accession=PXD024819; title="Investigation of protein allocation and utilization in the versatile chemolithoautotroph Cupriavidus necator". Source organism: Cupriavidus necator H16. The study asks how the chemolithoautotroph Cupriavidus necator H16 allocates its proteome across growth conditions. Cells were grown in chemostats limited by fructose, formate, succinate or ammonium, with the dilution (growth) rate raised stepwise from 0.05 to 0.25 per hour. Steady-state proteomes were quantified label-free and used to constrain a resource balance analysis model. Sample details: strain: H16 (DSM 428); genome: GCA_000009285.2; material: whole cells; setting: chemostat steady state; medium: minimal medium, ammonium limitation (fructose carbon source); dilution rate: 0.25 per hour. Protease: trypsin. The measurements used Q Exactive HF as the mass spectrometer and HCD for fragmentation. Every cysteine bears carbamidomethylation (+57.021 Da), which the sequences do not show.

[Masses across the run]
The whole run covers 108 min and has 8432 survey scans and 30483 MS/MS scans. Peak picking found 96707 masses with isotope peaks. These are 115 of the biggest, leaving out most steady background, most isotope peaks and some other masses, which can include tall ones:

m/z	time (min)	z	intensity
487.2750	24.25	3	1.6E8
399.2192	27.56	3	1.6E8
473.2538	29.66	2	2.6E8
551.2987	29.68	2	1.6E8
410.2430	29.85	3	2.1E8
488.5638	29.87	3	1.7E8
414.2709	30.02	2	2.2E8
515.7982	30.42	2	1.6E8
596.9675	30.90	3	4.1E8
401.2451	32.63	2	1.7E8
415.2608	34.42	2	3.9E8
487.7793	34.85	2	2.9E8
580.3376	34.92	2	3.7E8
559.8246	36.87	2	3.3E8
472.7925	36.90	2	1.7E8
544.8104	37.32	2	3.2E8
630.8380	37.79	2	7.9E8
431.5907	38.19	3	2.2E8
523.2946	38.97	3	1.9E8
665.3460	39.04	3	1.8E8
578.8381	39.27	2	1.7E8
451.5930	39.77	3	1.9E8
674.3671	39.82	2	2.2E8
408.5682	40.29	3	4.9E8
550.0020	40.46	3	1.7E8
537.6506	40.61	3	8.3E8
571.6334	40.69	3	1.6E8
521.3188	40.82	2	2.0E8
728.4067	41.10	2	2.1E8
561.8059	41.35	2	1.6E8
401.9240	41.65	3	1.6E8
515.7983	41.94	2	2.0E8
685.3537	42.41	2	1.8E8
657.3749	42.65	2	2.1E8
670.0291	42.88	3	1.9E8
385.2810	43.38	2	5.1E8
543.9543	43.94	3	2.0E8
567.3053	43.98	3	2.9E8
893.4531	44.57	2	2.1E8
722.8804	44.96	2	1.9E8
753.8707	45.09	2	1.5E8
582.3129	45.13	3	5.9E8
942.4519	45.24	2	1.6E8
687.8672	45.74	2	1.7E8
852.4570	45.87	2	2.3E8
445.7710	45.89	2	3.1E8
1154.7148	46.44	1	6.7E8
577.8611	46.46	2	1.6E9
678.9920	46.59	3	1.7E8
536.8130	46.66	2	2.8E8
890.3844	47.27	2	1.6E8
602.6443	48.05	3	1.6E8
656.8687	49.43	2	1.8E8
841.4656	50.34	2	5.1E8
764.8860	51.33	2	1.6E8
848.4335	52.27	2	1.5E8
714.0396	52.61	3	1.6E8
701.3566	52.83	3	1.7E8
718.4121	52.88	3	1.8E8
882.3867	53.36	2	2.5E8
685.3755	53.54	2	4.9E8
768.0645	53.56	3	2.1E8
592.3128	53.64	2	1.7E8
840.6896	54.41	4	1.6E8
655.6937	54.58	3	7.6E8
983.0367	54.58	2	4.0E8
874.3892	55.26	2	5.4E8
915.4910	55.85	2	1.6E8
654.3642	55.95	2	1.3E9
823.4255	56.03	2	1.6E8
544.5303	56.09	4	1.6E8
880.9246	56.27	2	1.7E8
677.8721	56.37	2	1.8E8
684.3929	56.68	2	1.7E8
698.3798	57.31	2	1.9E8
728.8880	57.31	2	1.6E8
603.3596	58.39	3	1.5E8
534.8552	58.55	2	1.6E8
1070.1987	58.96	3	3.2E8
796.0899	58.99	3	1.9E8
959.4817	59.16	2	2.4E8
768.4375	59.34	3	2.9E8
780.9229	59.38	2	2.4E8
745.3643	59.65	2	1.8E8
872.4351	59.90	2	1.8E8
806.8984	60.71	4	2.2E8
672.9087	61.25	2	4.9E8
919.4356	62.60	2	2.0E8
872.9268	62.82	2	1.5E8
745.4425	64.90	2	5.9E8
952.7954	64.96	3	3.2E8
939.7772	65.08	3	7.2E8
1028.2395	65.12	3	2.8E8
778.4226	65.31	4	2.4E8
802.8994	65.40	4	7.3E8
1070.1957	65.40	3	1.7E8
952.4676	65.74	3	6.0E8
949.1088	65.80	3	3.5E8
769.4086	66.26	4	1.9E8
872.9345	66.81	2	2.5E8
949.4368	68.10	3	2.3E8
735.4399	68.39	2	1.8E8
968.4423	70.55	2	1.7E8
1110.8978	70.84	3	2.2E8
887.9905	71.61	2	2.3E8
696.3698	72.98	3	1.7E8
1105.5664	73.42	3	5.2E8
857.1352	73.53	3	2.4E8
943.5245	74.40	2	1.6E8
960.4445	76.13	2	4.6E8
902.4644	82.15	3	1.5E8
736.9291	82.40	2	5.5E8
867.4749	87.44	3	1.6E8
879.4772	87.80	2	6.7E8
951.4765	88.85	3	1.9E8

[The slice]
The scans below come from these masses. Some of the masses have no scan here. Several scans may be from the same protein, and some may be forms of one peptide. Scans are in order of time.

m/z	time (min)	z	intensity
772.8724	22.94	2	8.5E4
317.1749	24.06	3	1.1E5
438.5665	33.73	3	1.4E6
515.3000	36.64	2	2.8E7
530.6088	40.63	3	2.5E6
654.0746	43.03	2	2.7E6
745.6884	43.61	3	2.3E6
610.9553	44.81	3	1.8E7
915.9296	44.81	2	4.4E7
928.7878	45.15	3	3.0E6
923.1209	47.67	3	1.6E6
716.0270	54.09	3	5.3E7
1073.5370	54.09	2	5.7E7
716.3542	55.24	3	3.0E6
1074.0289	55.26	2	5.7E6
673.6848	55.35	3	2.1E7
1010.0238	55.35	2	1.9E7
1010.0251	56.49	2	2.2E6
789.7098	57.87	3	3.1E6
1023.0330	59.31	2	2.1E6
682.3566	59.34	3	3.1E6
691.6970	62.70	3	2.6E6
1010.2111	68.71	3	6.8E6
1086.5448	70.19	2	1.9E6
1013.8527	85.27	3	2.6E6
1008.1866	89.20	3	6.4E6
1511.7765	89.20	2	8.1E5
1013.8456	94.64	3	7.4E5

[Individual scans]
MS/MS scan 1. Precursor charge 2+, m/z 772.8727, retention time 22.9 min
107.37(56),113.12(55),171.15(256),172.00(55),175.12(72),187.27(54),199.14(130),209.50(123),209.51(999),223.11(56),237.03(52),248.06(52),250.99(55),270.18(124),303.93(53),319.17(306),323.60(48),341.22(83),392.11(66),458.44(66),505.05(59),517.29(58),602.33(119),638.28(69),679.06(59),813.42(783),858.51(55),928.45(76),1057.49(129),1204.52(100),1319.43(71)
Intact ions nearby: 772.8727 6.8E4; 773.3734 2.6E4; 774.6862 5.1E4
Hits:
  VVAAM(+15.99)EDPNPSVSGR (0.99)
Source protein: Riboflavin biosynthesis protein RibD (ribD, Q0K7U6)
Ions assigned: a2 (171.15); y1 (175.12); b2 (199.14); b3 (270.18); y3 (319.17); b4 (341.22); internal M(+15.99)ED (392.11); y6 (602.33); y12²⁺ (638.28); y8 (813.42); y9 (928.45); y10 (1057.49); y11 (1204.52)

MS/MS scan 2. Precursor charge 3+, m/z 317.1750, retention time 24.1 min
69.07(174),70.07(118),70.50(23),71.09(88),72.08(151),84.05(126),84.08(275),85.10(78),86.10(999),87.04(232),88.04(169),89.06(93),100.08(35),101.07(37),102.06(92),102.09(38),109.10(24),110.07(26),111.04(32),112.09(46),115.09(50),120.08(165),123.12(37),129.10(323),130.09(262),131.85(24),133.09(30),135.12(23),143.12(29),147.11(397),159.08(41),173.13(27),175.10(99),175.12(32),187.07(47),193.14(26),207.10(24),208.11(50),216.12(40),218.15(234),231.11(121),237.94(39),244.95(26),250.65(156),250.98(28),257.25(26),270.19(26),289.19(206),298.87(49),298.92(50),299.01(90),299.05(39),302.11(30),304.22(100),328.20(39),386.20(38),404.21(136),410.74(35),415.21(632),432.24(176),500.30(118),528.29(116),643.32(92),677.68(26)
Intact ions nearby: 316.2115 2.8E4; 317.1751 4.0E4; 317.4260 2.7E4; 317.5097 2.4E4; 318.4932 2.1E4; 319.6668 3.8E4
Hits:
  EFRIDAAK (0.99)
Source protein: Large ribosomal subunit protein uL3 (rplC, Q0K619)
Ions assigned: Imm-E-H2O (84.05); Imm-K-NH3 (84.08); Imm-L/I (86.10); Imm-D (88.04); a1 (102.06); Imm-R-NH3 (112.09); Imm-F (120.08); y1-H2O (129.10); y1-NH3 (130.09); y1 (147.11); internal DA-CO (159.08); internal DA (187.07); b3-H2O²⁺ (208.11); y2 (218.15); internal RI (270.19); y3 (289.19); y6-H2O²⁺ (328.20); y4-H2O (386.20); y4 (404.21); y7²⁺ (410.74); b3-H2O (415.21); b4-H2O (528.29); b5-H2O (643.32)

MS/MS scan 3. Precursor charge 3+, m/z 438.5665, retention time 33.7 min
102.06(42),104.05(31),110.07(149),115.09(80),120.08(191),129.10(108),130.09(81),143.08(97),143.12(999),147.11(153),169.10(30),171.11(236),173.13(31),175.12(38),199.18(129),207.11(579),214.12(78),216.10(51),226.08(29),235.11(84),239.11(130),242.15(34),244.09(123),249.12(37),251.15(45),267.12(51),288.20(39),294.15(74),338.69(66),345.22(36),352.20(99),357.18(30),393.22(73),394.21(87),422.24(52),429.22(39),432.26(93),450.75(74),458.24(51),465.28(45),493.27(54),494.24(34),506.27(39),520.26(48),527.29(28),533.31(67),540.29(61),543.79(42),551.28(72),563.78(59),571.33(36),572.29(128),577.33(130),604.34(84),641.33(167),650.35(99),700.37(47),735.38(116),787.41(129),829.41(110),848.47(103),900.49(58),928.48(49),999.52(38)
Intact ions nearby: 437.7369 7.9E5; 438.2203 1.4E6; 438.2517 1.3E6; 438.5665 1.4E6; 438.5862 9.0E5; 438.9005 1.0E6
Hits:
  GINELHVEAGFK (0.99)
Source protein: Riboflavin biosynthesis protein RibD (ribD, Q0K7U6)
Ions assigned: Imm-E (102.06); Imm-H (110.07); Imm-F (120.08); y1-H2O (129.10); y1-NH3 (130.09); a2 (143.12); y1 (147.11); b2 (171.11); internal NE-CO (216.10); internal NE-H2O (226.08); internal NE (244.09); internal LH (251.15); internal INE (357.18); y7²⁺ (394.21); y4 (422.24); y8²⁺ (450.75); internal NELH (494.24); y9-H2O²⁺ (506.27); y5 (551.28); y10-NH3²⁺ (563.78); y10²⁺ (572.29); y6 (650.35); y7 (787.41); y8 (900.49)
Further peaks fit a co-eluting peptide: LITHIMATSGLR, charge 3, m/z 438.25; its peaks: y1 (175.12); y2 (288.20); y3 (345.22); y4 (432.26); b4 (465.28); y5 (533.31); y6 (604.34); y7 (735.38); y8 (848.47)

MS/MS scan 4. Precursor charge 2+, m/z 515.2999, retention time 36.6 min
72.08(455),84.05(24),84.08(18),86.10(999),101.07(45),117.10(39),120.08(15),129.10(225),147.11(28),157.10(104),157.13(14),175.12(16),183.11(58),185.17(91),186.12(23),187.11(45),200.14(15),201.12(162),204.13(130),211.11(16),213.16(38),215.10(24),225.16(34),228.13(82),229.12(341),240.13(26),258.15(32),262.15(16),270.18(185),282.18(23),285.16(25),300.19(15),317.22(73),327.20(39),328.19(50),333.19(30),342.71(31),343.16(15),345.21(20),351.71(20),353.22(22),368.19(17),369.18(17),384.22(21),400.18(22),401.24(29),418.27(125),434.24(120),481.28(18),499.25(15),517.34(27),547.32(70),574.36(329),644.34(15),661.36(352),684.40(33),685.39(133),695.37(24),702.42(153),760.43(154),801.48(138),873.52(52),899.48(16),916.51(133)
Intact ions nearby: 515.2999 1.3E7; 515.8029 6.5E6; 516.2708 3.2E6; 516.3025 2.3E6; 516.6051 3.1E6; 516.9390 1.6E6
Hits:
  IDVQGVTIGK (0.99)
Source protein: Large ribosomal subunit protein uL3 (rplC, Q0K619)
Ions assigned: Imm-V (72.08); Imm-Q-NH3 (84.05); Imm-K-NH3 (84.08); Imm-L/I (86.10); Imm-Q (101.07); y1-H2O (129.10); y1 (147.11); internal GV (157.10); y2-H2O (186.12); y2-NH3 (187.11); internal VQ-CO (200.14); a2 (201.12); y2 (204.13); b2-H2O (211.11); internal DV (215.10); internal VQ (228.13); b2 (229.12); internal GVT-H2O (240.13); internal GVT (258.15); internal VQG (285.16); a3 (300.19); y3 (317.22); b3 (328.19); y7-H2O²⁺ (342.71); internal DVQ (343.16); y7²⁺ (351.71); internal VQGV (384.22); internal DVQG (400.18); y8²⁺ (401.24); y4 (418.27); y5 (517.34); y6 (574.36); y7-H2O (684.40); y7-NH3 (685.39); b7-H2O (695.37); y7 (702.42); y8 (801.48); y9-NH3 (899.48); y9 (916.51)

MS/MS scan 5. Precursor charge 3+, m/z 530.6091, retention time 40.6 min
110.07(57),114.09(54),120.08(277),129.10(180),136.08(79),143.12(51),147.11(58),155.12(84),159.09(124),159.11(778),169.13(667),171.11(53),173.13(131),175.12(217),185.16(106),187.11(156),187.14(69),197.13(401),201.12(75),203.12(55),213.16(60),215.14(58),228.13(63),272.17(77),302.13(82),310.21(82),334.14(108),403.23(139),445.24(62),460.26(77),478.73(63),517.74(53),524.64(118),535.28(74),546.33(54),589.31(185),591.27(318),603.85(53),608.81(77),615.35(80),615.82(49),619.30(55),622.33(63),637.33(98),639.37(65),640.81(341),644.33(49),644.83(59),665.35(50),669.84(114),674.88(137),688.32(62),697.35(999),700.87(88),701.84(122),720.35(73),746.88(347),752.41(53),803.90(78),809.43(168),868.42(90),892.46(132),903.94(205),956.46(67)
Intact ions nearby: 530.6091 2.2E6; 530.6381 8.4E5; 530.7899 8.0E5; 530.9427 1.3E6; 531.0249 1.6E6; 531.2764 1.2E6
Hits:
  PVLVFCAVEDRER (0.99)
Source protein: Riboflavin biosynthesis protein RibD (ribD, Q0K7U6)
Ions assigned: Imm-F (120.08); internal AV-CO (143.12); a2 (169.13); internal AV (171.11); y1 (175.12); internal VL-CO (185.16); b2 (197.13); internal VL (213.16); b3 (310.21); y3 (460.26); y8²⁺ (517.74); y9²⁺ (591.27); y10²⁺ (640.81); y11²⁺ (697.35); y12²⁺ (746.88)

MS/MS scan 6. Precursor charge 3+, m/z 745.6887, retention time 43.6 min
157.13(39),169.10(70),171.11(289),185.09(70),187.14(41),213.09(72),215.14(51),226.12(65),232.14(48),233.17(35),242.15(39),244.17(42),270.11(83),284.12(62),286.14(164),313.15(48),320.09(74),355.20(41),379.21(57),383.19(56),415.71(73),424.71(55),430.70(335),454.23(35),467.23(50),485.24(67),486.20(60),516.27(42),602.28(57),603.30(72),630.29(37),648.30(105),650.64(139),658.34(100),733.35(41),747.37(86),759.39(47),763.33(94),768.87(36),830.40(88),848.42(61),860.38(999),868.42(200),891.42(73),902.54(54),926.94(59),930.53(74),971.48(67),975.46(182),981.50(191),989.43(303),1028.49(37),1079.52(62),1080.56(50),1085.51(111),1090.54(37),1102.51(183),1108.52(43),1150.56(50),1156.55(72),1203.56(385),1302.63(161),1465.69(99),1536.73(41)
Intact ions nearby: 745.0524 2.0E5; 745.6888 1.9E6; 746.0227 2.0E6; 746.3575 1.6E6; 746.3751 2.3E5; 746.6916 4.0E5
Hits:
  GLDPAGSTAYVTLEPCSHFGR (0.99)
Source protein: Riboflavin biosynthesis protein RibD (ribD, Q0K7U6)
Ions assigned: internal PA (169.10); b2 (171.11); internal DP-CO (185.09); internal TL-CO (187.14); internal DP (213.09); internal TL (215.14); internal PAG (226.12); y2 (232.14); internal DPA (284.12); b3 (286.14); internal PAGS (313.15); a4 (355.20); y3 (379.21); b4 (383.19); y7²⁺ (430.70); b5 (454.23); internal PAGSTA (485.24); y4 (516.27); y10²⁺ (602.28); y5 (603.30); y18³⁺ (650.64); y12²⁺ (733.35); y6 (763.33); y13²⁺ (768.87); y7 (860.38); y16²⁺ (891.42); y17²⁺ (926.94); y18²⁺ (975.46); y8 (989.43); y9 (1102.51); y10 (1203.56); y11 (1302.63); y12 (1465.69); y13 (1536.73)

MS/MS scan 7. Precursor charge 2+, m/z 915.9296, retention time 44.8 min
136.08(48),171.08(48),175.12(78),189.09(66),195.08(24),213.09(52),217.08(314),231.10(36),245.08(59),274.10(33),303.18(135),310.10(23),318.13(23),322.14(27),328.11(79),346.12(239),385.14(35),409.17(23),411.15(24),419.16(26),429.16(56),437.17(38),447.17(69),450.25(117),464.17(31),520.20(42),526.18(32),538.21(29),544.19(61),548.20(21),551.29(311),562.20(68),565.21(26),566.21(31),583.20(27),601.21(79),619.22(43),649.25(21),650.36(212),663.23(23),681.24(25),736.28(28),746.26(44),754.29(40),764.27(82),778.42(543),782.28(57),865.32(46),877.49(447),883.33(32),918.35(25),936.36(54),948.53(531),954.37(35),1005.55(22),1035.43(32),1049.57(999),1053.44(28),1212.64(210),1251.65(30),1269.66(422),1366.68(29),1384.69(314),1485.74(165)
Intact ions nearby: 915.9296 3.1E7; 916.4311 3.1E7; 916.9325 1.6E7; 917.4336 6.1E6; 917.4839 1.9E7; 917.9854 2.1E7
Hits:
  TDETDGYTAVQVTFGAR (0.99)
Source protein: Large ribosomal subunit protein uL3 (rplC, Q0K619)
Ions assigned: Imm-Y (136.08); y1 (175.12); a2 (189.09); internal ET-H2O (213.09); b2 (217.08); internal ET (231.10); internal DE (245.08); internal TDG (274.10); y3 (303.18); a3 (318.13); internal GYT (322.14); b3-H2O (328.11); b3 (346.12); b4-H2O (429.16); internal TDGY (437.17); b4 (447.17); y4 (450.25); b5-H2O (544.19); y5 (551.29); b5 (562.20); b6-H2O (601.21); b6 (619.22); y6 (650.36); a7 (754.29); b7-H2O (764.27); y7 (778.42); b7 (782.28); b8-H2O (865.32); y8 (877.49); b8 (883.33); b9-H2O (936.36); y9 (948.53); b9 (954.37); b10-H2O (1035.43); y10 (1049.57); b10 (1053.44); y11 (1212.64); y12-H2O (1251.65); y12 (1269.66); y13-H2O (1366.68); y13 (1384.69); y14 (1485.74)

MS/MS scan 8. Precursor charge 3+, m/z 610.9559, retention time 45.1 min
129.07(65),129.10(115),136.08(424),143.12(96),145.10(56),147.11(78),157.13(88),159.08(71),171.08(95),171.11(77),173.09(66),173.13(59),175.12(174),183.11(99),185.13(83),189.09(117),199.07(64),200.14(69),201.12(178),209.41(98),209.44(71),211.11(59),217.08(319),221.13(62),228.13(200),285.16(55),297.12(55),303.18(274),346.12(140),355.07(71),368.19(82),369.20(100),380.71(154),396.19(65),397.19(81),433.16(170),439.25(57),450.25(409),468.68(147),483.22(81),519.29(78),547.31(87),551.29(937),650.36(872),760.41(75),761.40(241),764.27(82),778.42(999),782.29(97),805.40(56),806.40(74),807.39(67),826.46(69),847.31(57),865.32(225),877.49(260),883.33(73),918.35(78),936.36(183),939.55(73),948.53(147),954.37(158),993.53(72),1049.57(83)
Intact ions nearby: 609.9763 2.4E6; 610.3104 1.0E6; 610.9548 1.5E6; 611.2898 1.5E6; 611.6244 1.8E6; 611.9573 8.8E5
The same neutral mass as scan 7, at another charge and at about the same time. Shared peaks include scan 7's y3, y4, y5, y6, y7, y8, y9 and y10.
Hits:
  TDETDGYTAVQVTFGAR (0.99)
Source protein: Large ribosomal subunit protein uL3 (rplC, Q0K619)
Ions assigned: internal GA (129.07); Imm-Y (136.08); internal AV-CO (143.12); internal TA-CO (145.10); internal AV (171.11); internal TA (173.09); internal VT-CO (173.13); y1 (175.12); internal VT-H2O (183.11); a2 (189.09); b2-H2O (199.07); internal VQ-CO (200.14); internal VT (201.12); b2 (217.08); internal VQ (228.13); y3 (303.18); b3 (346.12); y7-H2O²⁺ (380.71); y8²⁺ (439.25); y4 (450.25); y5 (551.29); y6 (650.36); y7-H2O (760.41); y7-NH3 (761.40); b7-H2O (764.27); y7 (778.42); b7 (782.29); b8-H2O (865.32); y8 (877.49); b8 (883.33); b9-H2O (936.36); y9 (948.53); b9 (954.37); y10 (1049.57)

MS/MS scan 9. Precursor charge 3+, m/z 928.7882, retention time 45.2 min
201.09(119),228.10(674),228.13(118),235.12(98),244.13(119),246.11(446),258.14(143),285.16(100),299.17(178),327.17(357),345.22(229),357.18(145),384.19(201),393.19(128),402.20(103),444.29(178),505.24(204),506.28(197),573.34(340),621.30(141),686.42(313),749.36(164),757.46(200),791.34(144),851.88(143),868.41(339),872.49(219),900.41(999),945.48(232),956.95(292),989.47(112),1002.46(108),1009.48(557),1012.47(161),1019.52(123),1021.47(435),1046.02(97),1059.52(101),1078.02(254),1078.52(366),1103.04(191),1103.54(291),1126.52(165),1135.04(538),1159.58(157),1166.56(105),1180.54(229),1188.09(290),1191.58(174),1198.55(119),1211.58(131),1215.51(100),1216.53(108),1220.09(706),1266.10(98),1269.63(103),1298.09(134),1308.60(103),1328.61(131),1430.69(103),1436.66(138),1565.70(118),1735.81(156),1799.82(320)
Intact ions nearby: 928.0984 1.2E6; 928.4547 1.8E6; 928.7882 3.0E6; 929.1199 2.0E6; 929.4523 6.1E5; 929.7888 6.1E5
Hits:
  SASVGLNIELPHEQQGNPYQDIAM(+15.99)R as its M+1 isotope (0.99)
Source protein: AMP nucleosidase (H16_A2742, Q0K850)
Ions assigned: b3-H2O (228.10); internal LN (228.13); internal PH (235.12); internal SVG (244.13); b3 (246.11); internal ASV (258.14); internal GLN (285.16); b4-H2O (327.17); internal NIE (357.18); b5-H2O (384.19); y3 (393.19); b5 (402.20); y8²⁺ (505.24); y4 (506.28); y5 (621.30); y6 (749.36); y14²⁺ (851.88); y15-CH4SO²⁺ (868.41); y15²⁺ (900.41); y8-CH4SO (945.48); y16²⁺ (956.95); y17-CH4SO²⁺ (989.47); y8 (1009.48); y17-H2O²⁺ (1012.47); y17²⁺ (1021.47); y18-CH4SO²⁺ (1046.02); y9-CH4SO (1059.52); y18²⁺ (1078.02); y18²⁺ M+1 (1078.52); y19-CH4SO²⁺ (1103.04); y19-CH4SO²⁺ M+1 (1103.54); y19-NH3²⁺ (1126.52); y19²⁺ (1135.04); y20-CH4SO²⁺ (1159.58); y10 (1180.54); y21-CH4SO²⁺ (1188.09); y20²⁺ (1191.58); y21-NH3²⁺ (1211.58); y21²⁺ (1220.09); y22²⁺ (1269.63); y11 (1308.60); y12 (1436.66); y13 (1565.70); y15-CH4SO (1735.81); y15 (1799.82)

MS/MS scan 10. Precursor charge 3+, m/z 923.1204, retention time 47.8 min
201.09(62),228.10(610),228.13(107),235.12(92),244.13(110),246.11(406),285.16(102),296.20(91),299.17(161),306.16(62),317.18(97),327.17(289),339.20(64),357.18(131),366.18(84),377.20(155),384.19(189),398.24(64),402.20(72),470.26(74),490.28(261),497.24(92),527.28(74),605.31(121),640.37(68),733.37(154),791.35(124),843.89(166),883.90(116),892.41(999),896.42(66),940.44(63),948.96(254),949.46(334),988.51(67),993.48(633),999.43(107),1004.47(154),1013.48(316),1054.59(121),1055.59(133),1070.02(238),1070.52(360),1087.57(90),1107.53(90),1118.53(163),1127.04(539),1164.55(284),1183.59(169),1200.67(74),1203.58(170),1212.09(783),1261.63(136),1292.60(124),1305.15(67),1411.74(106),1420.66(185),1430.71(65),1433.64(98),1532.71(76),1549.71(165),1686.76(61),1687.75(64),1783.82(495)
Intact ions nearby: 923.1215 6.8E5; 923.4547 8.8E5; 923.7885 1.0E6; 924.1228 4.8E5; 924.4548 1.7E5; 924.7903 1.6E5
Hits:
  SASVGLNIELPHEQQGNPYQDIAMR (0.99)
Source protein: AMP nucleosidase (H16_A2742, Q0K850)
Ions assigned: b3-H2O (228.10); internal LN (228.13); internal PH (235.12); internal SVG (244.13); b3 (246.11); internal GLN (285.16); y2 (306.16); b4-H2O (327.17); internal NIE (357.18); y3 (377.20); b5-H2O (384.19); internal GLNI (398.24); b5 (402.20); internal LNIE (470.26); y4 (490.28); y8²⁺ (497.24); y5 (605.31); y6 (733.37); y14²⁺ (843.89); y15-NH3²⁺ (883.90); y15²⁺ (892.41); y7 (896.42); y16-NH3²⁺ (940.44); y16²⁺ (948.96); y16²⁺ M+1 (949.46); y8 (993.48); y17-H2O²⁺ (1004.47); y17²⁺ (1013.48); y18²⁺ (1070.02); y18²⁺ M+1 (1070.52); y9 (1107.53); y19-NH3²⁺ (1118.53); y19²⁺ (1127.04); y10 (1164.55); y20²⁺ (1183.59); y21-NH3²⁺ (1203.58); y21²⁺ (1212.09); y22²⁺ (1261.63); y11 (1292.60); y23²⁺ (1305.15); y12 (1420.66); y13 (1549.71); y14 (1686.76); y15 (1783.82)

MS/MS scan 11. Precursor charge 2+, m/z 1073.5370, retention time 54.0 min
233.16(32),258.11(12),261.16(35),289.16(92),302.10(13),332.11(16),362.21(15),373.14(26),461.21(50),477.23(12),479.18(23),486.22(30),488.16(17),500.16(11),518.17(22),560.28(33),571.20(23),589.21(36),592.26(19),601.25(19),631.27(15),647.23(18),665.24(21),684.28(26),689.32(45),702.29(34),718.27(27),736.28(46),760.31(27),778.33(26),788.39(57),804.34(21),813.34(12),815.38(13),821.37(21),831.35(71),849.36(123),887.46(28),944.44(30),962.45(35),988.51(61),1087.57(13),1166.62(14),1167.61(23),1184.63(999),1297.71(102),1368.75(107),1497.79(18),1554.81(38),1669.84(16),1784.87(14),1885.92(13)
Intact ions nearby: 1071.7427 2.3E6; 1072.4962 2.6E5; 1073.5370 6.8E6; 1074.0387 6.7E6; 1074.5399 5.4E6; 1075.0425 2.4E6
Hits:
  IFTDDGEAIPVTVVEVGDNR (0.99)
Source protein: Large ribosomal subunit protein uL3 (rplC, Q0K619)
Ions assigned: a2 (233.16); internal GEA (258.11); b2 (261.16); y2 (289.16); internal DGE (302.10); internal TDD (332.11); b3 (362.21); internal DGEA (373.14); y4 (461.21); b4 (477.23); internal FTDD (479.18); y5 (560.28); b5 (592.26); b6-H2O (631.27); y6 (689.32); b7-H2O (760.31); b7 (778.33); y7 (788.39); a8 (821.37); b8-H2O (831.35); b8 (849.36); y8 (887.46); b9-H2O (944.44); b9 (962.45); y9 (988.51); y10 (1087.57); y11-H2O (1166.62); y11-NH3 (1167.61); y11 (1184.63); y12 (1297.71); y13 (1368.75); y14 (1497.79); y15 (1554.81); y16 (1669.84); y17 (1784.87); y18 (1885.92)

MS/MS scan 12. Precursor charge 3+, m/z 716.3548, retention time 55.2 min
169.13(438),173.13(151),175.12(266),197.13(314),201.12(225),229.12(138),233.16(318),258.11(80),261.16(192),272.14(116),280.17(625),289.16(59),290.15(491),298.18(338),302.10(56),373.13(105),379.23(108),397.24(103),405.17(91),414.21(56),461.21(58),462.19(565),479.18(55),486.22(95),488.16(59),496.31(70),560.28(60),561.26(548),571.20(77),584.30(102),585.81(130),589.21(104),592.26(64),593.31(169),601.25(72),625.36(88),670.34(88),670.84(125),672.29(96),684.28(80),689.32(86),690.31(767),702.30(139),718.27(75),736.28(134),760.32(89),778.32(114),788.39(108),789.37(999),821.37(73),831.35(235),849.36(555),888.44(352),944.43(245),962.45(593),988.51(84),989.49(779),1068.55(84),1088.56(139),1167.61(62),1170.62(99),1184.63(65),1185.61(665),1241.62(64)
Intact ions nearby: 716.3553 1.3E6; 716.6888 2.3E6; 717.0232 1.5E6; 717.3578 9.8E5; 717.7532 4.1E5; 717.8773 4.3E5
Relative to scan 11, this peptide measures about 0.98 Da heavier. The peaks in common include scan 11's b2, b5, b7, b8 and b9. Shifted by that mass: that scan's y2 to 290.15, y4 to 462.19, y5 to 561.26, y6 to 690.31, y7 to 789.37.
Hits:
  IFTDDGEAIPVTVVEVGDN(+0.98)R (0.98)
Source protein: Large ribosomal subunit protein uL3 (rplC, Q0K619)
Ions assigned: internal PV-CO (169.13); internal VT-CO (173.13); y1 (175.12); internal PV (197.13); internal VT (201.12); internal VE (229.12); a2 (233.16); internal GEA (258.11); b2 (261.16); y2-H2O (272.14); internal PVT-H2O (280.17); y2 (290.15); internal PVT (298.18); internal DGE (302.10); internal DGEA (373.13); internal PVTV (397.24); y3 (405.17); y4 (462.19); internal FTDD (479.18); internal PVTVV (496.31); y5 (561.26); y11-H2O²⁺ (584.30); b5 (592.26); y11²⁺ (593.31); internal PVTVVE (625.36); y6-H2O (672.29); y6 (690.31); b7-H2O (760.32); b7 (778.32); y7 (789.37); a8 (821.37); b8-H2O (831.35); b8 (849.36); y8 (888.44); b9-H2O (944.43); b9 (962.45); y9 (989.49); y10 (1088.56); y11-H2O (1167.61); y11 (1185.61)

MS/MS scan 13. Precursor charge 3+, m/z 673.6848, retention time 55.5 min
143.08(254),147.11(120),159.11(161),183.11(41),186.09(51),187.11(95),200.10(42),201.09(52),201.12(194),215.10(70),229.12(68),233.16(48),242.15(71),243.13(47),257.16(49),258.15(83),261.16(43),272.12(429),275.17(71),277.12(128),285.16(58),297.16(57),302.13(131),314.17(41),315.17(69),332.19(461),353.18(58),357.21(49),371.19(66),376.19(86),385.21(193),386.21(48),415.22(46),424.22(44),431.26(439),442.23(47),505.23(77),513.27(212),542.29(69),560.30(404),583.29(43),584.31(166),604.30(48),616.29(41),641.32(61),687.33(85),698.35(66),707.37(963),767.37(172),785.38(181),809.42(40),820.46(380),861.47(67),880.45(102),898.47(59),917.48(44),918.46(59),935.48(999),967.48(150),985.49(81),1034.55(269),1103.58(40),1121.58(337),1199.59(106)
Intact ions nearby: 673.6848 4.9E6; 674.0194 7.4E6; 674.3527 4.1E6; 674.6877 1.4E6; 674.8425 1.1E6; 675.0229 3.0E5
Hits:
  AAELQAGGSLSVDLFEVGQK (0.99)
Source protein: Large ribosomal subunit protein uL3 (rplC, Q0K619)
Ions assigned: b2 (143.08); y1 (147.11); internal SV-CO (159.11); internal SL-H2O (183.11); internal GQ (186.09); internal SV (187.11); internal QA (200.10); internal AE (201.09); internal SL (201.12); internal VD (215.10); internal DL (229.12); internal LF-CO (233.16); internal LQ (242.15); internal EL (243.13); y2-H2O (257.16); y2-NH3 (258.15); internal LF (261.16); b3 (272.12); y2 (275.17); internal FE (277.12); internal VGQ (285.16); internal SVD (302.13); internal AEL (314.17); y3-NH3 (315.17); y3 (332.19); internal ELQ-H2O (353.18); a4 (357.21); internal ELQ (371.19); internal DLF (376.19); b4 (385.21); internal LSVD (415.22); y4 (431.26); internal AELQ (442.23); internal DLFE (505.23); b5 (513.27); y5-H2O (542.29); y5 (560.30); b6 (584.31); b7 (641.32); b8 (698.35); y6 (707.37); b9-H2O (767.37); b9 (785.38); y16-NH3²⁺ (809.42); y7 (820.46); b10-H2O (880.45); b10 (898.47); y8-H2O (917.48); y8-NH3 (918.46); y8 (935.48); b11-H2O (967.48); b11 (985.49); y9 (1034.55); y10-H2O (1103.58); y10 (1121.58); b13 (1199.59)

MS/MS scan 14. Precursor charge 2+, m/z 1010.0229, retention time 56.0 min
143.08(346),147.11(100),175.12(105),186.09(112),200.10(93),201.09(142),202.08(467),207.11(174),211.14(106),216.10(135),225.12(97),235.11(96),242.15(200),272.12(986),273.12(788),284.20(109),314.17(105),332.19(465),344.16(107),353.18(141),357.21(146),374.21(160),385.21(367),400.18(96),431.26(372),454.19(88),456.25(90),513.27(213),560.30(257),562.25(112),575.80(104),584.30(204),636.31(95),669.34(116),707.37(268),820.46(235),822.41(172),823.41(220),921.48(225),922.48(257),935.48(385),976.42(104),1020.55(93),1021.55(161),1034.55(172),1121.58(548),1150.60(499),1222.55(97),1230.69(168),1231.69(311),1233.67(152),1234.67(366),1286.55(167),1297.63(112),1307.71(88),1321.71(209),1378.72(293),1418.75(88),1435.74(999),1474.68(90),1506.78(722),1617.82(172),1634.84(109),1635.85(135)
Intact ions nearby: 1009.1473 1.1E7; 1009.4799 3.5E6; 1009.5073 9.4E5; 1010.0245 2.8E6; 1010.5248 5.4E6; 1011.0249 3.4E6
Same neutral mass as scan 13, at another charge and at about the same time. The peaks in common include that scan's y3, y4, y5, y6, y7, y8, y9 and y10.
Hits:
  AAELQAGGSLSVDLFEVGQK (0.99)
Source protein: Large ribosomal subunit protein uL3 (rplC, Q0K619)
Ions assigned: b2 (143.08); y1 (147.11); internal GQ (186.09); internal QA (200.10); internal AE (201.09); internal GGS (202.08); internal LQ (242.15); b3 (272.12); internal AGGS (273.12); internal AEL (314.17); y3 (332.19); a4 (357.21); b4 (385.21); y4 (431.26); b5 (513.27); y5 (560.30); b6 (584.30); y6 (707.37); y7 (820.46); y8 (935.48); y9 (1034.55); y10 (1121.58); y11 (1234.67); y12 (1321.71); y13 (1378.72); y14 (1435.74); y15 (1506.78); y16-NH3 (1617.82); y16 (1634.84); y16 M+1 (1635.85)

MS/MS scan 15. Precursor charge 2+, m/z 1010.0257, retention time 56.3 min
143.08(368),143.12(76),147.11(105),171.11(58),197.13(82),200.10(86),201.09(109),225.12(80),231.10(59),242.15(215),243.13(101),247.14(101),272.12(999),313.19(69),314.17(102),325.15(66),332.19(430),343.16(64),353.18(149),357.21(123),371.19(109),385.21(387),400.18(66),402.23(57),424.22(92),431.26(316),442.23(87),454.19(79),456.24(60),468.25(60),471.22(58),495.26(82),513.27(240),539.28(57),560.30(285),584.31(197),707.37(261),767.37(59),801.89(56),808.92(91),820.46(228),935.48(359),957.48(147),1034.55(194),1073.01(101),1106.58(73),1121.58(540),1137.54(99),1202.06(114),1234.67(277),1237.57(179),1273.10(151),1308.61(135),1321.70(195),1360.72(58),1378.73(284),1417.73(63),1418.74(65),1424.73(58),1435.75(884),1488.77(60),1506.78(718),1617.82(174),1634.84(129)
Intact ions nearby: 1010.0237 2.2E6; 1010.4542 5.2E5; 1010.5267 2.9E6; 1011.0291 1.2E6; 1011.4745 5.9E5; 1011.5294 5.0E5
Same neutral mass as scan 13, at another charge. The peaks in common include that scan's y3, y4, y5, y6, y7, y8, y9 and y10.
Hits:
  AAELQAGGSLSVDLFEVGQK (0.99)
Source protein: Large ribosomal subunit protein uL3 (rplC, Q0K619)
Ions assigned: b2 (143.08); y1 (147.11); internal QA (200.10); internal AE (201.09); internal EL-H2O (225.12); internal LQ (242.15); internal EL (243.13); b3 (272.12); internal LQA (313.19); internal AEL (314.17); y3 (332.19); internal ELQ-H2O (353.18); a4 (357.21); internal ELQ (371.19); b4 (385.21); y4 (431.26); internal AELQ (442.23); b5-H2O (495.26); b5 (513.27); y5 (560.30); b6 (584.31); y6 (707.37); b9-H2O (767.37); y16-H2O²⁺ (808.92); y7 (820.46); y8 (935.48); y9 (1034.55); y10 (1121.58); y11 (1234.67); y12 (1321.70); y13-H2O (1360.72); y13 (1378.73); y14-H2O (1417.73); y14-H2O M+1 (1418.74); y14 (1435.75); y15-H2O (1488.77); y15 (1506.78); y16-NH3 (1617.82); y16 (1634.84)

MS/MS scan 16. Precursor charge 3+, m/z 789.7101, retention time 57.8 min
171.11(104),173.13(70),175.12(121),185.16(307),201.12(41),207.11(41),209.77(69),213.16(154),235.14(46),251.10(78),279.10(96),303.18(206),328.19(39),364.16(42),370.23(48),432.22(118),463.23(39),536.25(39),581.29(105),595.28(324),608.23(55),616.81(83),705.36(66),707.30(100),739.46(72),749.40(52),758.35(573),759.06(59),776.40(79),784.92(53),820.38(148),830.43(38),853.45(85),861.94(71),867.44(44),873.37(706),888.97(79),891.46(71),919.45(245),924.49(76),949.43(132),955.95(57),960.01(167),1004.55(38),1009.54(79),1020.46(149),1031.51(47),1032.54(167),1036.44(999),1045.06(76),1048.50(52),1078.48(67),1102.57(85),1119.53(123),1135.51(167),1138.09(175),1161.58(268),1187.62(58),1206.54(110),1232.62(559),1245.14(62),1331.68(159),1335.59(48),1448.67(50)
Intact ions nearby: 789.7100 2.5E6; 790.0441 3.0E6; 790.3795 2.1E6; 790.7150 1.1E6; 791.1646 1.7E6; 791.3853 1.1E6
Hits:
  IVDEPHEVLEAVYDYYEQR (0.99)
Source protein: AMP nucleosidase (H16_A2742, Q0K850)
Ions assigned: internal AV (171.11); y1 (175.12); a2 (185.16); b2 (213.16); internal YD-CO (251.10); internal YD (279.10); y2 (303.18); b3 (328.19); internal EPH (364.16); y3 (432.22); internal PHEV (463.23); b10²⁺ (581.29); y4 (595.28); b11²⁺ (616.81); internal PHEVLE (705.36); y5 (758.35); b7 (820.38); y6 (873.37); a8 (891.46); b8 (919.45); y15²⁺ (955.95); a9 (1004.55); y16²⁺ (1020.46); b9 (1032.54); y7 (1036.44); y8 (1135.51); b10 (1161.58); y9 (1206.54); b11 (1232.62); b12 (1331.68); y10 (1335.59); y11 (1448.67)

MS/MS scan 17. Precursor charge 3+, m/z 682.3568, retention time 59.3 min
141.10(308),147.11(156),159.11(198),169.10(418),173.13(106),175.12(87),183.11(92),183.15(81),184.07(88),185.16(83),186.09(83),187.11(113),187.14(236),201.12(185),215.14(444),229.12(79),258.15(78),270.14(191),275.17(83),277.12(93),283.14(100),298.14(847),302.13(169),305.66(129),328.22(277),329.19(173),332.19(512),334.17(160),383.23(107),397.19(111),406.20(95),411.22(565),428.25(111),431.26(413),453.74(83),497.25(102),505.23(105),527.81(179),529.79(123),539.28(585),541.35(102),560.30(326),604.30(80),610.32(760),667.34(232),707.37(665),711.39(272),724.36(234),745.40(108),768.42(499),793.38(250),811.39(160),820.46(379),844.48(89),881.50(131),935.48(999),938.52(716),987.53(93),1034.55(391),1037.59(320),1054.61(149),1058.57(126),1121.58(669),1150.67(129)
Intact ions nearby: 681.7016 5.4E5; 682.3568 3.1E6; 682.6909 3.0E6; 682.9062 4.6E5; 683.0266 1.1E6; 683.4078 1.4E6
Relative to scan 15, this peptide measures about 26.01 Da heavier. The peaks in common include that scan's y3, y4, y5, y6, y7, y8, y9 and y10. Moved by the same mass: that scan's b2 to 169.10, b3 to 298.14, b4 to 411.22, b5 to 539.28, b6 to 610.32.
Hits:
  (+26.02)-AAELQAGGSLSVDLFEVGQK (0.90)
Source protein: Large ribosomal subunit protein uL3 (rplC, Q0K619)
Ions assigned: a2 (141.10); y1 (147.11); internal SV-CO (159.11); b2 (169.10); internal SL-CO (173.13); internal SL-H2O (183.11); internal GQ (186.09); internal SV (187.11); internal SL (201.12); internal DL (229.12); y2-NH3 (258.15); a3 (270.14); y2 (275.17); internal FE (277.12); b3 (298.14); internal SVD (302.13); y3 (332.19); a4 (383.23); b4 (411.22); y4 (431.26); internal DLFE (505.23); b5 (539.28); y5 (560.30); b6 (610.32); b7 (667.34); y6 (707.37); b8 (724.36); b9-H2O (793.38); b9 (811.39); y7 (820.46); y8 (935.48); y9 (1034.55); y10 (1121.58)

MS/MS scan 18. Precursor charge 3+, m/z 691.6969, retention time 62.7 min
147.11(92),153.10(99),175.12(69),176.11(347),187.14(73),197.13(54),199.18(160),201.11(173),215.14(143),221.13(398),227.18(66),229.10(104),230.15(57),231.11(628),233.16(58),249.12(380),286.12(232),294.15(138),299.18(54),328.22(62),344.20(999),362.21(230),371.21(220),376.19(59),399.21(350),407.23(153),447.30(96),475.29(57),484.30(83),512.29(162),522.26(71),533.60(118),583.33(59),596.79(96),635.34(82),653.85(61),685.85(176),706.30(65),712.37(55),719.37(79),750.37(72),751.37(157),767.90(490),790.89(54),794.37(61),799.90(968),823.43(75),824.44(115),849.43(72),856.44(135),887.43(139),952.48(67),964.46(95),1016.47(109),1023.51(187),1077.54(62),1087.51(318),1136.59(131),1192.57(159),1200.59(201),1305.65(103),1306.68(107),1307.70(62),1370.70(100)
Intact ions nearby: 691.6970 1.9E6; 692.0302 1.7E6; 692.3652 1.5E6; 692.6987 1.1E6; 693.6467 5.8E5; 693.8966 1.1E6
Hits:
  FTLLPMGLIAEHDLDLM(+15.99)K (0.99)
Source protein: AMP nucleosidase (H16_A2742, Q0K850)
Ions assigned: y1 (147.11); internal TL-CO (187.14); internal TL-H2O (197.13); internal LL-CO (199.18); internal PM-CO (201.11); internal TL (215.14); a2 (221.13); internal LL (227.18); internal PM (229.10); y2-CH4SO (230.15); b2-H2O (231.11); b2 (249.12); internal PMG (286.12); y2 (294.15); internal TLL (328.22); b3-H2O (344.20); b3 (362.21); internal LPMG (399.21); y3 (407.23); a4 (447.30); b4 (475.29); internal PMGLI (512.29); y4 (522.26); internal PMGLIA (583.33); y5 (635.34); y12-CH4SO²⁺ (653.85); y12²⁺ (685.85); y13-CH4SO²⁺ (719.37); y6 (750.37); y13²⁺ (751.37); y14-CH4SO²⁺ (767.90); y14-H2O²⁺ (790.89); y14²⁺ (799.90); y7-CH4SO (823.43); y15-CH4SO²⁺ (824.44); y15²⁺ (856.44); y7 (887.43); y8-CH4SO (952.48); y8 (1016.47); y9-CH4SO (1023.51); y9 (1087.51); y10-CH4SO (1136.59); y10 (1200.59); y12 (1370.70)

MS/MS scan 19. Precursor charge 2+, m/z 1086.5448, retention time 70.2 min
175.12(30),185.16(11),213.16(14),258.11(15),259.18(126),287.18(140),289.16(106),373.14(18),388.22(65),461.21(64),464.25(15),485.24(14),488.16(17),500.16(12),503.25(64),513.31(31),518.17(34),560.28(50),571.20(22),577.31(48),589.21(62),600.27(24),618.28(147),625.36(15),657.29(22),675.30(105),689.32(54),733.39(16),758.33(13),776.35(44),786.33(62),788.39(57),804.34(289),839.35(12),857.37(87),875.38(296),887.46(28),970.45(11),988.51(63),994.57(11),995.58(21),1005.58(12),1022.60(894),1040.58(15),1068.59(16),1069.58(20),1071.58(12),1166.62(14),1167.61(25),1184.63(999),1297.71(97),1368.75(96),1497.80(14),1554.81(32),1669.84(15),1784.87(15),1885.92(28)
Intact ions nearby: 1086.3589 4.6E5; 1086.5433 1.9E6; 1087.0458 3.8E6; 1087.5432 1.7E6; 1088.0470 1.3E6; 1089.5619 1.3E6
Against scan 11, this peptide measures about 26.02 Da heavier. Shared peaks include scan 11's y11, y12, y13, y14, y15, y16, y17 and y18. Shifted by that mass: that scan's b2 to 287.18, b3 to 388.22, b4 to 503.25, b5 to 618.28, b7 to 804.34.
Hits:
  (+26.02)-IFTDDGEAIPVTVVEVGDNR (0.85)
  something else (0.15)
Source protein: Large ribosomal subunit protein uL3 (rplC, Q0K619)
Ions assigned: y1 (175.12); internal GEA (258.11); a2 (259.18); b2 (287.18); y2 (289.16); internal DGEA (373.14); b3 (388.22); y4 (461.21); b4-H2O (485.24); b4 (503.25); y5 (560.28); b5-H2O (600.27); b5 (618.28); internal PVTVVE (625.36); b6-H2O (657.29); b6 (675.30); y6 (689.32); a7 (776.35); b7-H2O (786.33); y7 (788.39); b7 (804.34); b8-H2O (857.37); b8 (875.38); y8 (887.46); b9-H2O (970.45); y9 (988.51); y11-H2O (1166.62); y11-NH3 (1167.61); y11 (1184.63); y12 (1297.71); y13 (1368.75); y14 (1497.80); y15 (1554.81); y16 (1669.84); y17 (1784.87); y18 (1885.92)

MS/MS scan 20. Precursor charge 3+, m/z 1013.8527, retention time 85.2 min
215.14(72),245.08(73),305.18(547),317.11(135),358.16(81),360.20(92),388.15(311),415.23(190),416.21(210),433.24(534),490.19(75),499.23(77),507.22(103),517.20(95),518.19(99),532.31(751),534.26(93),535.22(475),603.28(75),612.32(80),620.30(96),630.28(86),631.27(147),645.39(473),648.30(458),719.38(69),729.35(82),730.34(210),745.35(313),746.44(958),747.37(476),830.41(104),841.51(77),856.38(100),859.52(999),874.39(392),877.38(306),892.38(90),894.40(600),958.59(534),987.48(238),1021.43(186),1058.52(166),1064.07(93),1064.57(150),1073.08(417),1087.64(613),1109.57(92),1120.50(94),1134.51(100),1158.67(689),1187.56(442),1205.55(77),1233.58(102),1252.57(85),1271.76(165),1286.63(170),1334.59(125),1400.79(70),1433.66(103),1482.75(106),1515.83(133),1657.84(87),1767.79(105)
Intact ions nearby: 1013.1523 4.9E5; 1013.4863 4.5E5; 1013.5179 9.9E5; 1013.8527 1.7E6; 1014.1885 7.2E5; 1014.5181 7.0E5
Hits:
  NSDAFIVM(+15.99)PGGFGTLDELAEVLTLVQTGK as its M+1 isotope (0.99)
Source protein: AMP nucleosidase (H16_A2742, Q0K850)
Ions assigned: internal TL (215.14); internal DE (245.08); y3 (305.18); b3 (317.11); internal LDE (358.16); internal IVM(+15.99) (360.20); b4 (388.15); y4-H2O (415.23); y4-NH3 (416.21); y4 (433.24); a5 (507.22); b5-H2O (517.20); b5-NH3 (518.19); y5 (532.31); b5 (535.22); a6 (620.30); b6-NH3 (631.27); y6 (645.39); b6 (648.30); a7 (719.38); b7-H2O (729.35); b7-NH3 (730.34); y7 (746.44); b7 (747.37); b8-CH4SO (830.41); y8-H2O (841.51); y8 (859.52); b8-NH3 (877.38); b8 (894.40); y9 (958.59); y21-H2O²⁺ (1064.07); y21-H2O²⁺ M+1 (1064.57); y21²⁺ (1073.08); y10 (1087.64); y11 (1158.67); b12 (1252.57); y12 (1271.76); y14 (1515.83); b17 (1767.79)

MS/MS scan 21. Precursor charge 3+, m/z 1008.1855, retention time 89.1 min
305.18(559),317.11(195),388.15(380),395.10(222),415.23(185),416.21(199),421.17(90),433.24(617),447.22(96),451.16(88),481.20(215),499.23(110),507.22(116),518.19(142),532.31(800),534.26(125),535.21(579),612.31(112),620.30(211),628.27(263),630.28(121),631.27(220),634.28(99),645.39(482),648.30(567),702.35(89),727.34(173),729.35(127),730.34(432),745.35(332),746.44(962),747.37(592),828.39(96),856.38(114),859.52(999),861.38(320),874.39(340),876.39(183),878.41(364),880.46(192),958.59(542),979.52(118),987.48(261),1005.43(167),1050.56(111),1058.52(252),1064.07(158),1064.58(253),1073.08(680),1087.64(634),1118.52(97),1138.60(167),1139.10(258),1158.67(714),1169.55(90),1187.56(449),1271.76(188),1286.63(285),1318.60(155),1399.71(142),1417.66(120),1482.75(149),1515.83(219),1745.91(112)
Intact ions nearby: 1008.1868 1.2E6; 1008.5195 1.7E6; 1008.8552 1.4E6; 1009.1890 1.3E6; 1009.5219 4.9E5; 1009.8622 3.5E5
Hits:
  NSDAFIVMPGGFGTLDELAEVLTLVQTGK (0.99)
Source protein: AMP nucleosidase (H16_A2742, Q0K850)
Ions assigned: y3 (305.18); b3 (317.11); b4 (388.15); y4-H2O (415.23); y4-NH3 (416.21); internal SDAF (421.17); y4 (433.24); internal DAFI (447.22); a5 (507.22); b5-NH3 (518.19); y5 (532.31); b5 (535.21); a6 (620.30); b6-NH3 (631.27); y6 (645.39); b6 (648.30); b7-H2O (729.35); b7-NH3 (730.34); y7 (746.44); b7 (747.37); y8 (859.52); b8-NH3 (861.38); b8 (878.41); y9 (958.59); y21-H2O²⁺ (1064.07); y21-H2O²⁺ M+1 (1064.58); y21²⁺ (1073.08); y10 (1087.64); y22²⁺ (1138.60); y22²⁺ M+1 (1139.10); y11 (1158.67); y12 (1271.76); y14 (1515.83)

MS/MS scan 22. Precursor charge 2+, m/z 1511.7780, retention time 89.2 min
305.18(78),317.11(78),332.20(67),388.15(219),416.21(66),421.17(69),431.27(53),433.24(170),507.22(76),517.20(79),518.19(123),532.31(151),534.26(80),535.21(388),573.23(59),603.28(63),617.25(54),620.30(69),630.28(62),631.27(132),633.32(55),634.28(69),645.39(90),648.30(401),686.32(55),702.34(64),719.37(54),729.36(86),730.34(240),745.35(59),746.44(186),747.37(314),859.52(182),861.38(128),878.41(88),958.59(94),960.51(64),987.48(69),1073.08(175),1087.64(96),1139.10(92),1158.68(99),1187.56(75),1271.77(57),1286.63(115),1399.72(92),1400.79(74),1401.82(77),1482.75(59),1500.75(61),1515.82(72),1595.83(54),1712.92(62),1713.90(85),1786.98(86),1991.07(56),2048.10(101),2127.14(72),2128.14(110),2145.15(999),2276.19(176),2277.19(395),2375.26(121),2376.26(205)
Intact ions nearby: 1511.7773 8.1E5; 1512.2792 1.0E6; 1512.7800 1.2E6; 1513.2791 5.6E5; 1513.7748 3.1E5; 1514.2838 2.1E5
Same neutral mass as scan 21, at another charge and at about the same time. Shared peaks include scan 21's y7, y8, y9, y10, y11, y12, y14 and y21²⁺.
Hits:
  NSDAFIVMPGGFGTLDELAEVLTLVQTGK (0.99)
Source protein: AMP nucleosidase (H16_A2742, Q0K850)
Ions assigned: y3 (305.18); b3 (317.11); internal AFI (332.20); b4 (388.15); y4-NH3 (416.21); internal SDAF (421.17); internal AFIV (431.27); y4 (433.24); a5 (507.22); b5-H2O (517.20); b5-NH3 (518.19); y5 (532.31); b5 (535.21); a6 (620.30); b6-NH3 (631.27); y6 (645.39); b6 (648.30); a7 (719.37); b7-H2O (729.36); b7-NH3 (730.34); y7 (746.44); b7 (747.37); y8 (859.52); b8-NH3 (861.38); b8 (878.41); y9 (958.59); y21²⁺ (1073.08); y10 (1087.64); y11 (1158.68); y12 (1271.77); y14 (1515.82); y16-NH3 (1712.92); y17 (1786.98); y19 (1991.07); y20 (2048.10); y21-H2O (2127.14); y21-H2O M+1 (2128.14); y21 (2145.15); y22 (2276.19); y22 M+1 (2277.19); y23 (2375.26); y23 M+1 (2376.26)

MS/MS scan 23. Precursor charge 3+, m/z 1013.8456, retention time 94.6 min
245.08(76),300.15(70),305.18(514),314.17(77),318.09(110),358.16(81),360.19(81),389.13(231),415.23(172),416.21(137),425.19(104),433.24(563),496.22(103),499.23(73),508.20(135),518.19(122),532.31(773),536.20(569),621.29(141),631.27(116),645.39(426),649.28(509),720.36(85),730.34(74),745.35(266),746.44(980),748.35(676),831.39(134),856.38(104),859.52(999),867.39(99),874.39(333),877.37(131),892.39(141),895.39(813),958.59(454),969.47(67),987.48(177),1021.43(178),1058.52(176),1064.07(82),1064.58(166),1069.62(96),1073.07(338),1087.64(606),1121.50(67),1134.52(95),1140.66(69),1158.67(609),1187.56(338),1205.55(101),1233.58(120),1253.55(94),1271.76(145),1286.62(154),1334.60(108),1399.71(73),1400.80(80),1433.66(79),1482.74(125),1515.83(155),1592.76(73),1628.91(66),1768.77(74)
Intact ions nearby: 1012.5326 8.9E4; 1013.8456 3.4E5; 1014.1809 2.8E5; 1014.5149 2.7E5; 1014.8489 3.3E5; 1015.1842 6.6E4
Compared with scan 22, this peptide measures about 16.97 Da heavier. Recurring here: scan 22's y7, y8, y9, y10, y11, y12, y14 and y21²⁺. Moved by the same mass: scan 22's b8 to 895.39.
Hits:
  N(+0.98)SDAFIVM(+15.99)PGGFGTLDELAEVLTLVQTGK (0.98)
Source protein: AMP nucleosidase (H16_A2742, Q0K850)
Ions assigned: internal DE (245.08); internal AEV (300.15); y3 (305.18); internal ELA (314.17); b3 (318.09); internal LDE (358.16); internal IVM(+15.99) (360.19); b4 (389.13); y4-H2O (415.23); y4-NH3 (416.21); y4 (433.24); a5 (508.20); b5-H2O (518.19); y5 (532.31); b5 (536.20); a6 (621.29); b6-H2O (631.27); y6 (645.39); b6 (649.28); a7 (720.36); b7-H2O (730.34); y7 (746.44); b7 (748.35); b8-CH4SO (831.39); y8 (859.52); a8 (867.39); b8-H2O (877.37); b8 (895.39); y9 (958.59); y21-H2O²⁺ (1064.07); y21-H2O²⁺ M+1 (1064.58); y10-H2O (1069.62); y21²⁺ (1073.07); y10 (1087.64); y11-H2O (1140.66); y11 (1158.67); b12 (1253.55); y12 (1271.76); y13 (1400.80); y14 (1515.83); y15 (1628.91); b17 (1768.77)

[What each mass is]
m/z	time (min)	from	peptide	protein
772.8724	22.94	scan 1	VVAAM(+15.99)EDPNPSVSGR	ribD
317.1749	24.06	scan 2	EFRIDAAK	rplC
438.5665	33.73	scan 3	GINELHVEAGFK	ribD
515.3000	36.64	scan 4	IDVQGVTIGK	rplC
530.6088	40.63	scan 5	PVLVFCAVEDRER	ribD
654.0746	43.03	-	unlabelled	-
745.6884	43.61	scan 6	GLDPAGSTAYVTLEPCSHFGR	ribD
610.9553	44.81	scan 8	TDETDGYTAVQVTFGAR	rplC
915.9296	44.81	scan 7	TDETDGYTAVQVTFGAR	rplC
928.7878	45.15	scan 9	SASVGLNIELPHEQQGNPYQDIAM(+15.99)R as its M+1 isotope	AMP nucleosidase (Q0K850)
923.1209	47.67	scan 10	SASVGLNIELPHEQQGNPYQDIAMR	AMP nucleosidase (Q0K850)
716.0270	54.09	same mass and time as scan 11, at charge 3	IFTDDGEAIPVTVVEVGDNR	rplC
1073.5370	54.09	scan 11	IFTDDGEAIPVTVVEVGDNR	rplC
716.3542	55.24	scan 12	IFTDDGEAIPVTVVEVGDN(+0.98)R	rplC
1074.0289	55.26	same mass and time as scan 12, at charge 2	IFTDDGEAIPVTVVEVGDN(+0.98)R	rplC
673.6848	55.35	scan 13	AAELQAGGSLSVDLFEVGQK	rplC
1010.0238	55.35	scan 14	AAELQAGGSLSVDLFEVGQK	rplC
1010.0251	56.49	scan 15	AAELQAGGSLSVDLFEVGQK	rplC
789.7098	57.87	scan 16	IVDEPHEVLEAVYDYYEQR	AMP nucleosidase (Q0K850)
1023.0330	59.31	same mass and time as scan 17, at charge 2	(+26.02)-AAELQAGGSLSVDLFEVGQK	rplC
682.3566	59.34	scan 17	(+26.02)-AAELQAGGSLSVDLFEVGQK	rplC
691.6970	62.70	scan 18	FTLLPMGLIAEHDLDLM(+15.99)K	AMP nucleosidase (Q0K850)
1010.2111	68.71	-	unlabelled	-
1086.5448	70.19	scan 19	(+26.02)-IFTDDGEAIPVTVVEVGDNR	rplC
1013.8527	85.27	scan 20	NSDAFIVM(+15.99)PGGFGTLDELAEVLTLVQTGK as its M+1 isotope	AMP nucleosidase (Q0K850)
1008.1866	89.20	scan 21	NSDAFIVMPGGFGTLDELAEVLTLVQTGK	AMP nucleosidase (Q0K850)
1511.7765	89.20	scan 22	NSDAFIVMPGGFGTLDELAEVLTLVQTGK	AMP nucleosidase (Q0K850)
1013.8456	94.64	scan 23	N(+0.98)SDAFIVM(+15.99)PGGFGTLDELAEVLTLVQTGK	AMP nucleosidase (Q0K850)

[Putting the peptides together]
- Scans 1, 3, 5 and 6: 4 peptides of Riboflavin biosynthesis protein RibD (ribD, Q0K7U6). These scans cover residues 66-86, 102-116, 249-261 and 295-306 of its 371 residues.
- Scans 2, 4, 7, 8, 11, 12, 13, 14, 15, 17 and 19: 5 peptides of Large ribosomal subunit protein uL3 (rplC, Q0K619). These scans cover residues 15-34, 40-56 and 82-119 of its 216 residues.
- Scans 9, 10, 16, 18, 20, 21, 22 and 23: 4 peptides of AMP nucleosidase (H16_A2742, Q0K850). These scans cover residues 175-199, 213-241 and 264-300 of its 315 residues.